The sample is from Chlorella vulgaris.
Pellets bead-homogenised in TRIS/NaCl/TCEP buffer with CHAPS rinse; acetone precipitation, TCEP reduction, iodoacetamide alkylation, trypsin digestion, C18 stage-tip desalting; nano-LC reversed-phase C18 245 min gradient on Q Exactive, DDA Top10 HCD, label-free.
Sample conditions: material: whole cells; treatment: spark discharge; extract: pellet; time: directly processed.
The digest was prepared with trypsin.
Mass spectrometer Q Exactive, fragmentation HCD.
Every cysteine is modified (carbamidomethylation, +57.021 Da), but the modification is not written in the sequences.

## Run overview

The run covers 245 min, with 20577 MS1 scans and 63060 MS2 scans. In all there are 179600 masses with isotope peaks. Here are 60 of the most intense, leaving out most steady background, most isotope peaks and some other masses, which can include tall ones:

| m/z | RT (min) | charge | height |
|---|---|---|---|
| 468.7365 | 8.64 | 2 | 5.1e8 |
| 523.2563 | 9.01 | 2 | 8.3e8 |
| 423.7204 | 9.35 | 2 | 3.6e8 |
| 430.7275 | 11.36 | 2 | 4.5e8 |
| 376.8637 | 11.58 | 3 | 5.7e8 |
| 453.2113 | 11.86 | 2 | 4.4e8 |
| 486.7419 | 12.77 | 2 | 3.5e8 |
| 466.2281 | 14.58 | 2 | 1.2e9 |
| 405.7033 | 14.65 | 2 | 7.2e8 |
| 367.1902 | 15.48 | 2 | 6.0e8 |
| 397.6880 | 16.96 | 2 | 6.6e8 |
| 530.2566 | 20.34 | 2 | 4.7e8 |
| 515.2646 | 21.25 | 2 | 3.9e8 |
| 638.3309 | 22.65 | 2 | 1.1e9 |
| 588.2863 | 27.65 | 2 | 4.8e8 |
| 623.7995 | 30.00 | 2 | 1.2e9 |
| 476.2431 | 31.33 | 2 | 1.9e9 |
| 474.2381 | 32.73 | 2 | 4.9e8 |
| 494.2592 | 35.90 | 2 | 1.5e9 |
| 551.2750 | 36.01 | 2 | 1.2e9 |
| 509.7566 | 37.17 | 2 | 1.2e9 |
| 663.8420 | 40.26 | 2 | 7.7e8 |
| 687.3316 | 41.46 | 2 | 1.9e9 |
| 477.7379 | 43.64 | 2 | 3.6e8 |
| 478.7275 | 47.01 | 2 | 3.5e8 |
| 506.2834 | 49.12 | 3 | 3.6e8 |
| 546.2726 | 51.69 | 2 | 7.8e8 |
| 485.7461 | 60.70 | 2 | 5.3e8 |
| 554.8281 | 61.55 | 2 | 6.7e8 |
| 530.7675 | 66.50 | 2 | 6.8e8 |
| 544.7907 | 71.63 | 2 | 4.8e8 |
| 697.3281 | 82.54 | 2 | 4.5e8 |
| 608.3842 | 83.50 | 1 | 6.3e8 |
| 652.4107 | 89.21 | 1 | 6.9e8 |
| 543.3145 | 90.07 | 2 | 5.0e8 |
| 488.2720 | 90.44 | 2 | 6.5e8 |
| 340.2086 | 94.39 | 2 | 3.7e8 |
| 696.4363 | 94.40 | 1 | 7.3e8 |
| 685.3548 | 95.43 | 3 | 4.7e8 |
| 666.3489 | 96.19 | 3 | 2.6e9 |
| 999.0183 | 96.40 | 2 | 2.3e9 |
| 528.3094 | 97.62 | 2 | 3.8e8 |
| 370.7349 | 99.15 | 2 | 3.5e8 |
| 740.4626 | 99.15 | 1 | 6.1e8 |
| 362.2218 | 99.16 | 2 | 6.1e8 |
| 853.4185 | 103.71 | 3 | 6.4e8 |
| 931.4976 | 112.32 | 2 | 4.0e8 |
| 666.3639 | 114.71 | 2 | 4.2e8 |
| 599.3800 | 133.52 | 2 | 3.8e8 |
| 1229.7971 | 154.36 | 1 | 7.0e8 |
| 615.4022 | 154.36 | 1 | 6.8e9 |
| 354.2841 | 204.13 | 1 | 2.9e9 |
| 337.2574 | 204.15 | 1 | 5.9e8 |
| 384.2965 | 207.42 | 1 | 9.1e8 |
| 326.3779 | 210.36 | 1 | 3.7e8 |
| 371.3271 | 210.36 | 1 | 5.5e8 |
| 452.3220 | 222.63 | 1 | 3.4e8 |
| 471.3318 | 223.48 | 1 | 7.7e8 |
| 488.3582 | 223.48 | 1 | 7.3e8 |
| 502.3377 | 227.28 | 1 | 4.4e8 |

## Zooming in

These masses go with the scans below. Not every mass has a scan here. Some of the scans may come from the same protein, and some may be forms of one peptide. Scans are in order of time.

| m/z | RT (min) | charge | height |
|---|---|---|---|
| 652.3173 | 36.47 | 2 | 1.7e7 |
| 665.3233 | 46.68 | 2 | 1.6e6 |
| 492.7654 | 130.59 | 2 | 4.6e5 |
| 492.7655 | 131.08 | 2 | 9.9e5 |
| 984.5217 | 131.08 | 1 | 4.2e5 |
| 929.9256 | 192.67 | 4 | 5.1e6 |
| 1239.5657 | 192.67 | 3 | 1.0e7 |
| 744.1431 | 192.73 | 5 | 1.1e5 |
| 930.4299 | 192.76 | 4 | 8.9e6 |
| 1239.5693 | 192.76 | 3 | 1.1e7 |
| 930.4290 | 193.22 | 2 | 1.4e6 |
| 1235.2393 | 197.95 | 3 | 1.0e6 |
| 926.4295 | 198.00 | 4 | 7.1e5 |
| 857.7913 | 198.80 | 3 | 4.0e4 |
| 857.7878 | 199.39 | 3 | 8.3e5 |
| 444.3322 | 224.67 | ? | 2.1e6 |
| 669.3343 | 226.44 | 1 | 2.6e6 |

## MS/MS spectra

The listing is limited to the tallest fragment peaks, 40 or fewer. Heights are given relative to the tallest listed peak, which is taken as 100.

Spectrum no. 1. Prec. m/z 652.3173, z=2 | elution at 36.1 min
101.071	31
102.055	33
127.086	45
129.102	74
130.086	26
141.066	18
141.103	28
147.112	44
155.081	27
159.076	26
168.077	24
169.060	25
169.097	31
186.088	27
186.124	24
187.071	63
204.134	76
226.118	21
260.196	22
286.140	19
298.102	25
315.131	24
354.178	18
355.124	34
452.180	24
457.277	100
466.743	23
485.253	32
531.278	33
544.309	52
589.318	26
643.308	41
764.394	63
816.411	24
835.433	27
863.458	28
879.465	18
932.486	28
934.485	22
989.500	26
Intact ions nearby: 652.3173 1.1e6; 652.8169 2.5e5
Interpretation: QGEGPAGYSPGVGK (firm, 99%)
Labelled peaks:
- y5, 457.277
- y2, 204.134
- y1-H2O, 129.102
- internal GE, 187.071
- y8, 764.394
- y6, 544.309
- internal GP-CO, 127.086
- y1, 147.112
- parent-H2O++, 643.308
- b4-NH3, 355.124
- immonium E, 102.055
- internal PA, 169.097
- a1, 101.071
- y10, 932.486
- internal PA-CO, 141.103
- b2, 186.088
- y9, 835.433
- internal GP, 155.081
- y1-NH3, 130.086
- y11, 989.500
- internal GE-CO, 159.076
- b2-NH3, 169.060
- b3-NH3, 298.102
- b5-NH3, 452.180
- b2-H2O, 168.077
- y2-H2O, 186.124
- b3, 315.131
- y10++, 466.743
- internal GPA, 226.118

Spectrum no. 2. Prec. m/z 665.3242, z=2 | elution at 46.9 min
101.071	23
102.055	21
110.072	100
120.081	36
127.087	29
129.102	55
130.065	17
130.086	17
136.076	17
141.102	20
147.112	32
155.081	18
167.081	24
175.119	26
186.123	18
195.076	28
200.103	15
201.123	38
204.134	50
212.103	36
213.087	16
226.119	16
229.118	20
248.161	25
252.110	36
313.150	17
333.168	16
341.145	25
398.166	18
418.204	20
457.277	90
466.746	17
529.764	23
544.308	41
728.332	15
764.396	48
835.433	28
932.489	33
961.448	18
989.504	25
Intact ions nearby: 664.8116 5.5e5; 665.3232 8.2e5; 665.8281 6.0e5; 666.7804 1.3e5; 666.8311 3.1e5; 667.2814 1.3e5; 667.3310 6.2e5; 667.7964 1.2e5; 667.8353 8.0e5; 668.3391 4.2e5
Compared with scan 1, this peptide measures about 26.01 Da heavier. The peaks in common include that scan's y2, y5, y6, y8, y9, y10, y10++ and y11. Shifted by that mass: scan 1's b2 to 212.103, b3 to 341.145.
Interpretation: [Delta:H(2)C(2)]-QGEGPAGYSPGVGK (good, 90%)
Labelled peaks:
- y5, 457.277
- y1-H2O, 129.102
- y2, 204.134
- y8, 764.396
- y6, 544.308
- b2, 212.103
- y10, 932.489
- y1, 147.112
- a1, 127.087
- b2-NH3, 195.076
- y9, 835.433
- y11, 989.504
- b3, 341.145
- immonium Q, 101.071
- immonium E, 102.055
- b1, 155.081
- b4, 398.166
- y2-H2O, 186.123
- immonium Y, 136.076
- a3, 313.150
- y1-NH3, 130.086
- y10++, 466.746
- internal GPA, 226.119

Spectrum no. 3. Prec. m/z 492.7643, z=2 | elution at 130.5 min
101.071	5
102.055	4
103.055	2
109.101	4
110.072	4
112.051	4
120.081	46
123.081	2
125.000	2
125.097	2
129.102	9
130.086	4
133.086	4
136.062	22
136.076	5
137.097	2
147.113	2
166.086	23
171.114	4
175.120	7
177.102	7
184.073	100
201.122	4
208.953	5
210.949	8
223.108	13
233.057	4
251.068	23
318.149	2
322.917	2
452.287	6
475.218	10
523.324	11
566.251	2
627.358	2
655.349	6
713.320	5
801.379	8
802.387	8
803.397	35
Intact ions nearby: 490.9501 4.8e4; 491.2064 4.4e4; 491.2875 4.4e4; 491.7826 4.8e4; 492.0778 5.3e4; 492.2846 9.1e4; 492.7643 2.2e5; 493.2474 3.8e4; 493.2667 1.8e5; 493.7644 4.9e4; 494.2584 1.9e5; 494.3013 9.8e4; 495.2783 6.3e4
Interpretation: LAM[Oxidation]VAFLGF (speculative, 30%)
Labelled peaks:
- immonium F, 120.081
- y1, 166.086
- y2, 223.108

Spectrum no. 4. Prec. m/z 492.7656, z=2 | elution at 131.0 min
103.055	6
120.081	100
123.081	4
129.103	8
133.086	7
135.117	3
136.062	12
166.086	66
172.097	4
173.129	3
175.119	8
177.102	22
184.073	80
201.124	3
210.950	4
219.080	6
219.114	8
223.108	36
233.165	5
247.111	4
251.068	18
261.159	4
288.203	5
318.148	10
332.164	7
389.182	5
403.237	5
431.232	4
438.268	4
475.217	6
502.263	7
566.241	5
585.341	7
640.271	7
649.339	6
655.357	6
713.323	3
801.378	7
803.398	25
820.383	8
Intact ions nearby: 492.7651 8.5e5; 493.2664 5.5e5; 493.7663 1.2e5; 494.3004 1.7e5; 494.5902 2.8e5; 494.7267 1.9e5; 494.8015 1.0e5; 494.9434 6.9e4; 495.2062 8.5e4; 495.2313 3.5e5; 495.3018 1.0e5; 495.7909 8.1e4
Interpretation: LAM[Oxidation]VAFLGF (good, 85%); else LAM[Oxidation]VAFIGF (speculative, 10%)
Leucine and isoleucine cannot be told apart here.
Labelled peaks (top candidate):
- immonium F, 120.081
- y1, 166.086
- y2, 223.108
- internal AM[Oxidation]V, 318.148
- internal AF, 219.114
- b6-CH4SO, 585.341
- b3, 332.164
- internal AM[Oxidation], 219.080
- b6, 649.339
- a4, 403.237
- internal FL-CO, 233.165
- b5-CH4SO, 438.268
- b4, 431.232
- internal FL, 261.159
- internal M[Oxidation]V, 247.111

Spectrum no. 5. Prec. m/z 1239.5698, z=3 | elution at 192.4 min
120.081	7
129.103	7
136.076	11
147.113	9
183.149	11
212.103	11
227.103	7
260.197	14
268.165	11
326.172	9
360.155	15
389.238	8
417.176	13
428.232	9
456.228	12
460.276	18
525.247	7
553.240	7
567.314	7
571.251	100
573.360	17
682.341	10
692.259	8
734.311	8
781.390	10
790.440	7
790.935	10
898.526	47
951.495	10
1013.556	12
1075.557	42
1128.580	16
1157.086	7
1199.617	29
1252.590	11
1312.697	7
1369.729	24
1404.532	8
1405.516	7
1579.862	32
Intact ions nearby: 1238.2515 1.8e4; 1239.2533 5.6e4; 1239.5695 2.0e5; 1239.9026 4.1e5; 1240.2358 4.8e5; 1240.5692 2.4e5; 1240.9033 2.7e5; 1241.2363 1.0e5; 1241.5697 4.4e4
Interpretation: FDESAYDSM[Oxidation]DNLYPGGPFDPLGLADDPEVLAELK (good, 90%)
Labelled peaks:
- internal PGGPFD, 571.251
- y8, 898.526
- y21++, 1075.557
- y15, 1579.862
- y11, 1199.617
- y13, 1369.729
- y4, 460.276
- y5, 573.360
- y10, 1128.580
- internal PFD, 360.155
- y2, 260.197
- internal GPFD, 417.176
- y9, 1013.556
- internal PGGPF, 456.228
- immonium Y, 136.076
- internal PLG, 268.165
- internal PGG, 212.103
- y15++ isotope, 790.935
- internal DPL, 326.172
- y1, 147.113
- y3, 389.238
- b12, 1404.532
- y15++, 790.440
- y12, 1312.697
- y1-H2O, 129.103
- immonium F, 120.081
- y22++, 1157.086
- internal PE, 227.103
- internal PLGLAD, 567.314

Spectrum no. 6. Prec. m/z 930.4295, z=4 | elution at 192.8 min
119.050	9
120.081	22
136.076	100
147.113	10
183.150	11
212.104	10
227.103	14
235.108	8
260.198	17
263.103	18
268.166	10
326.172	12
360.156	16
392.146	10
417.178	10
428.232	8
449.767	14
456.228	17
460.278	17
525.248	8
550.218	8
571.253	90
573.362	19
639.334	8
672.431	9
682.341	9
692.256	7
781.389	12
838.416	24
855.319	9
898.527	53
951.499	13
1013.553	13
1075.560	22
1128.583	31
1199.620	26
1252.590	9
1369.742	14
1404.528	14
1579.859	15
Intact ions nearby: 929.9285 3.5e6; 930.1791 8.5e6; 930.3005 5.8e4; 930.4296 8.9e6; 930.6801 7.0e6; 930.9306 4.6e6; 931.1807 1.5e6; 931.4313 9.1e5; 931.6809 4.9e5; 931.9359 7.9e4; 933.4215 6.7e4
Interpretation: FDESAYDSM[Oxidation]DNLYPGGPFDPLGLADDPEVLAELK isolated at M+2 (good, 90%)
Labelled peaks:
- immonium Y, 136.076
- internal PGGPFD, 571.253
- y8, 898.527
- y10, 1128.583
- y11, 1199.620
- y21++, 1075.560
- immonium F, 120.081
- y5, 573.362
- b2, 263.103
- y4, 460.278
- internal PGGPF, 456.228
- y2, 260.198
- internal PFD, 360.156
- y15, 1579.859
- internal PE, 227.103
- b12, 1404.528
- y8++, 449.767
- y9, 1013.553
- internal DPL, 326.172
- internal GPFD, 417.178
- internal PGG, 212.104
- internal PLG, 268.166
- y1, 147.113
- b3, 392.146
- y6, 672.431
- internal PEVLAE, 639.334
- b5, 550.218
- a2, 235.108

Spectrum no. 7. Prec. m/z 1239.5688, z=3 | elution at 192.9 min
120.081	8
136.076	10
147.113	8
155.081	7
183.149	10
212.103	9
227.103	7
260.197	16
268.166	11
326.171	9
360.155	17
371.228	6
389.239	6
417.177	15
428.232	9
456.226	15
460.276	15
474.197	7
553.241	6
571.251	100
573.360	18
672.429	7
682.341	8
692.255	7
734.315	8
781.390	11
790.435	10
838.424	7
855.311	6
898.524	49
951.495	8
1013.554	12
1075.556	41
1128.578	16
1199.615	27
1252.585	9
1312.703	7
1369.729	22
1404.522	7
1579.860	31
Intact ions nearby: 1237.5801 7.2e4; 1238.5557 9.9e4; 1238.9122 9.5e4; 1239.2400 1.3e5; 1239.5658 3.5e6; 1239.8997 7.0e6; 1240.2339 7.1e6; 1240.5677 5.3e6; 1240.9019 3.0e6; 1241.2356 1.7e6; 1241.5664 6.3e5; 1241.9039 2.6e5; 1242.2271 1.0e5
Same precursor as scan 5. The peaks in common include scan 5's y9, y10, y11, y12, y13, y15, y15++ and y21++.
Interpretation: FDESAYDSM[Oxidation]DNLYPGGPFDPLGLADDPEVLAELK (good, 90%)
Labelled peaks:
- internal PGGPFD, 571.251
- y8, 898.524
- y21++, 1075.556
- y15, 1579.860
- y11, 1199.615
- y13, 1369.729
- y5, 573.360
- internal PFD, 360.155
- y10, 1128.578
- y2, 260.197
- y4, 460.276
- internal GPFD, 417.177
- internal PGGPF, 456.226
- y9, 1013.554
- internal PLG, 268.166
- immonium Y, 136.076
- y15++, 790.435
- internal PGG, 212.103
- internal DPL, 326.171
- y1, 147.113
- immonium F, 120.081
- internal PE, 227.103
- b12, 1404.522
- internal PG, 155.081
- y12, 1312.703
- y6, 672.429
- y3-H2O, 371.228
- y3, 389.239

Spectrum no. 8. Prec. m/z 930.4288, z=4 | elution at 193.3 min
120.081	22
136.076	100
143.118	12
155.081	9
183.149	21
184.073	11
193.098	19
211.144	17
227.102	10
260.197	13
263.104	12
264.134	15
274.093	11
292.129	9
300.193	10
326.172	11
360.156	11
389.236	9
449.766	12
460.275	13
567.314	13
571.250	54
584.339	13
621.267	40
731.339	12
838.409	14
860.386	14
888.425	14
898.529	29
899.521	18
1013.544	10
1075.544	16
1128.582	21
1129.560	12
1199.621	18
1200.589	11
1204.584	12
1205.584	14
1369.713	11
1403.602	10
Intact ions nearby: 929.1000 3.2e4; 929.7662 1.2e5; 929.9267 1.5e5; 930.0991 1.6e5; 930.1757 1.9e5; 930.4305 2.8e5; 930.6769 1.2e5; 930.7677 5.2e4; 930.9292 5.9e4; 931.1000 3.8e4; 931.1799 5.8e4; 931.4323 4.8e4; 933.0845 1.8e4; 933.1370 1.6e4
Interpretation: FDESAYDSM[Oxidation]DNLYPGGPFDPLGLADDPEVLAELK isolated at M+2 (fair, 80%)
Labelled peaks:
- immonium Y, 136.076
- internal PGGPFD, 571.250
- y8, 898.529
- immonium F, 120.081
- y10, 1128.582
- internal PL-CO, 183.149
- y11, 1199.621
- internal PL, 211.144
- y21++, 1075.544
- y4, 460.275
- internal PLGLAD, 567.314
- y2, 260.197
- b2, 263.104
- y8++, 449.766
- y13, 1369.713
- internal PFD, 360.156
- internal DPL, 326.172
- y9, 1013.544
- internal PE, 227.102
- y3, 389.236
- internal PG, 155.081

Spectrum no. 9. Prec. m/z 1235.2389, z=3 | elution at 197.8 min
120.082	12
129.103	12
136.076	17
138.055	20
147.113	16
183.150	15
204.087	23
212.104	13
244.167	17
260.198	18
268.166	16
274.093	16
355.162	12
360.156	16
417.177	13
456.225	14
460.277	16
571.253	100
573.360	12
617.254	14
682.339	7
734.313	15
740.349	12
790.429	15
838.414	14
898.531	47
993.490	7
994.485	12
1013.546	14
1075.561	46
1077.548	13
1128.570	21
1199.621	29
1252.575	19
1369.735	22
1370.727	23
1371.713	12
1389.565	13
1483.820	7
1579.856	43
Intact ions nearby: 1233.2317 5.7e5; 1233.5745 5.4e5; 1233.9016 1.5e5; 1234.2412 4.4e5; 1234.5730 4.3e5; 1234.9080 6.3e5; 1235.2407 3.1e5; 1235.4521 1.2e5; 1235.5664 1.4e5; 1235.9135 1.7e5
Interpretation: FDESAYDSMDNLYPGGPFDPLGLADDPEVLAELK isolated at M+3 (good, 85%)
Labelled peaks:
- internal PGGPFD, 571.253
- y8, 898.531
- y21++, 1075.561
- y15, 1579.856
- y11, 1199.621
- y13 isotope, 1370.727
- y13, 1369.735
- y10, 1128.570
- y2, 260.198
- immonium Y, 136.076
- y1, 147.113
- internal PLG, 268.166
- y4, 460.277
- internal PFD, 360.156
- y15++, 790.429
- y9, 1013.546
- internal PGGPF, 456.225
- internal PGG, 212.104
- internal GPFD, 417.177
- y1-H2O, 129.103
- immonium F, 120.082
- y5, 573.360

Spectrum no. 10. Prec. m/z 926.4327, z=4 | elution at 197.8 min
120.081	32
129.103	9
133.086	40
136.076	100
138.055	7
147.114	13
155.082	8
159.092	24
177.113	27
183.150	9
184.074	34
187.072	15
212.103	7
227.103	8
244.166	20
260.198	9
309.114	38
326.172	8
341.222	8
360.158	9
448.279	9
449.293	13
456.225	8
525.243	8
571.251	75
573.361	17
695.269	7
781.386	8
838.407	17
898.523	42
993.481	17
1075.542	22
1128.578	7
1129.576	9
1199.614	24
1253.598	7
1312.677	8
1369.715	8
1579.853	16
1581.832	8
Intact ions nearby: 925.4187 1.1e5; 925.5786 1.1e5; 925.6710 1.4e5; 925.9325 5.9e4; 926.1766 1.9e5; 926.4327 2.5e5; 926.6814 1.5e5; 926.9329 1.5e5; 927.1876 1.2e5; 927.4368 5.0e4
Interpretation: FDESAYDSMDNLYPGGPFDPLGLADDPEVLAELK isolated at M+2 (good, 90%)
Labelled peaks:
- immonium Y, 136.076
- internal PGGPFD, 571.251
- y8, 898.523
- immonium F, 120.081
- y11, 1199.614
- y21++, 1075.542
- y5, 573.361
- y15, 1579.853
- internal AD, 187.072
- y1, 147.114
- y1-H2O, 129.103
- internal PFD, 360.158
- y2, 260.198
- y10 isotope, 1129.576
- internal PE, 227.103
- y13, 1369.715
- internal DPL, 326.172
- y12, 1312.677
- internal PG, 155.082
- internal PGGPF, 456.225
- y10, 1128.578
- b6-H2O, 695.269
- internal PGG, 212.103

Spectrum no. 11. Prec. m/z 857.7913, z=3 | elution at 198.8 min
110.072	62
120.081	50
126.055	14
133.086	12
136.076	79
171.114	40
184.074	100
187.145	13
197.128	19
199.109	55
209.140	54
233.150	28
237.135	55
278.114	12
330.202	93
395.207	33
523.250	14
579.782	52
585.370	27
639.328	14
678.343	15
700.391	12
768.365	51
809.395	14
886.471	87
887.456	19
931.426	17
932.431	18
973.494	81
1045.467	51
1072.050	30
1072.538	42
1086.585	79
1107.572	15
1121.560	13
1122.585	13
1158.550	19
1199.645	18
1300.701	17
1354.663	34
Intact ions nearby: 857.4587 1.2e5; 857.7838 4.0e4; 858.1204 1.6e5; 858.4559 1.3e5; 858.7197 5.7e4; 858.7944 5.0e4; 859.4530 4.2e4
Interpretation: HVSAPFEYNLLTILSGEDRVPTL (good, 90%)
Labelled peaks:
- y3, 330.202
- y8, 886.471
- y9, 973.494
- immonium Y, 136.076
- y10, 1086.585
- immonium H, 110.072
- internal PT, 199.109
- b2, 237.135
- a2, 209.140
- b10++, 579.782
- b7, 768.365
- b9, 1045.467
- immonium F, 120.081
- internal PT-CO, 171.114
- b12-H2O, 1354.663
- b4, 395.207
- b19++, 1072.050
- y2, 233.150
- y5, 585.370
- internal VP, 197.128
- b10, 1158.550
- y11, 1199.645
- b8 isotope, 932.431
- b8, 931.426
- y12, 1300.701
- b12-NH3++, 678.343
- b6, 639.328
- b9++, 523.250
- b20++, 1121.560
- y6, 700.391
- internal YN, 278.114

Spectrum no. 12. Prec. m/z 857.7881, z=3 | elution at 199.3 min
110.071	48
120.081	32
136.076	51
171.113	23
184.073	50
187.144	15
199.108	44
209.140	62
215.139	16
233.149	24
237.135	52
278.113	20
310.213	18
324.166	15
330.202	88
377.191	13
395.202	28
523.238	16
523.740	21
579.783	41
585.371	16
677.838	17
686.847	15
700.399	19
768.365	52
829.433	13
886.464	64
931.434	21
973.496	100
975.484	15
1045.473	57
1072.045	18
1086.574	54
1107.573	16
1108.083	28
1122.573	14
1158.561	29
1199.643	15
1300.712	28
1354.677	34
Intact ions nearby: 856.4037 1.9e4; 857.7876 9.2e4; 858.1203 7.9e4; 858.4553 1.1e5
The same precursor as scan 11. Recurring here: that scan's y2, y3, y5, y6, y8, y9, y10 and y12.
Interpretation: HVSAPFEYNLLTILSGEDRVPTL (firm, 99%)
Labelled peaks:
- y9, 973.496
- y3, 330.202
- y8, 886.464
- a2, 209.140
- b9, 1045.473
- y10, 1086.574
- b7, 768.365
- b2, 237.135
- immonium Y, 136.076
- immonium H, 110.071
- internal PT, 199.108
- b10++, 579.783
- b12-H2O, 1354.677
- immonium F, 120.081
- b10, 1158.561
- b4, 395.202
- y12, 1300.712
- y2, 233.149
- internal PT-CO, 171.113
- b8, 931.434
- internal YN, 278.113
- y6, 700.399
- b19++, 1072.045
- b12-H2O++, 677.838
- y2-H2O, 215.139
- y5, 585.371
- b9++, 523.238
- b12++, 686.847
- b3, 324.166
- b4-H2O, 377.191
- y7, 829.433

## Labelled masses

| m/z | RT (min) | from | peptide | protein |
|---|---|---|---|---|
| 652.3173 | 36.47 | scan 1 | QGEGPAGYSPGVGK | Chlorophyll a-b binding protein, chloroplastic (A0A9D4TYD8) |
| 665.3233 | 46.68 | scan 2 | [Delta:H(2)C(2)]-QGEGPAGYSPGVGK | Chlorophyll a-b binding protein, chloroplastic (A0A9D4TYD8) |
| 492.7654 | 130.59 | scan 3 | LAM[Oxidation]VAFLGF (only a guess) | Chlorophyll a-b binding protein, chloroplastic (A0A9D4TYD8), if the peptide is right |
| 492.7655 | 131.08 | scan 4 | LAM[Oxidation]VAFLGF | Chlorophyll a-b binding protein, chloroplastic (A0A9D4TYD8) |
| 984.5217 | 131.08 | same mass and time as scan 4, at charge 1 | LAM[Oxidation]VAFLGF | Chlorophyll a-b binding protein, chloroplastic (A0A9D4TYD8) |
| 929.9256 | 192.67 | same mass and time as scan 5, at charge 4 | FDESAYDSM[Oxidation]DNLYPGGPFDPLGLADDPEVLAELK | Chlorophyll a-b binding protein, chloroplastic (A0A9D4TYD8) |
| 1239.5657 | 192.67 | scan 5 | FDESAYDSM[Oxidation]DNLYPGGPFDPLGLADDPEVLAELK | Chlorophyll a-b binding protein, chloroplastic (A0A9D4TYD8) |
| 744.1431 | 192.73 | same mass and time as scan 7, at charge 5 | FDESAYDSM[Oxidation]DNLYPGGPFDPLGLADDPEVLAELK | Chlorophyll a-b binding protein, chloroplastic (A0A9D4TYD8) |
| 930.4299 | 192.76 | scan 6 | FDESAYDSM[Oxidation]DNLYPGGPFDPLGLADDPEVLAELK isolated at M+2 | Chlorophyll a-b binding protein, chloroplastic (A0A9D4TYD8) |
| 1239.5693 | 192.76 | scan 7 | FDESAYDSM[Oxidation]DNLYPGGPFDPLGLADDPEVLAELK | Chlorophyll a-b binding protein, chloroplastic (A0A9D4TYD8) |
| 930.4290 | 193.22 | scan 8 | FDESAYDSM[Oxidation]DNLYPGGPFDPLGLADDPEVLAELK isolated at M+2 (uncertain) | Chlorophyll a-b binding protein, chloroplastic (A0A9D4TYD8), if the peptide is right |
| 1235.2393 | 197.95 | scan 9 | FDESAYDSMDNLYPGGPFDPLGLADDPEVLAELK isolated at M+3 | Chlorophyll a-b binding protein, chloroplastic (A0A9D4TYD8) |
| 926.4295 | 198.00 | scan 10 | FDESAYDSMDNLYPGGPFDPLGLADDPEVLAELK isolated at M+2 | Chlorophyll a-b binding protein, chloroplastic (A0A9D4TYD8) |
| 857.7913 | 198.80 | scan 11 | HVSAPFEYNLLTILSGEDRVPTL | Chlorophyll a-b binding protein, chloroplastic (A0A9D4TYD8) |
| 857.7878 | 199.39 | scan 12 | HVSAPFEYNLLTILSGEDRVPTL | Chlorophyll a-b binding protein, chloroplastic (A0A9D4TYD8) |
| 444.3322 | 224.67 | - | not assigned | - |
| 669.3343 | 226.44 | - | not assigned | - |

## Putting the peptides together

- Scans 1, 2, 4, 5, 6, 7, 9, 10, 11 and 12: 4 peptides of Chlorophyll a-b binding protein, chloroplastic (D9Q98_000506, A0A9D4TYD8). These scans cover residues 187-234, 243-251 and 269-291 of its 291 residues. Scans 3 and 8 may belong here too.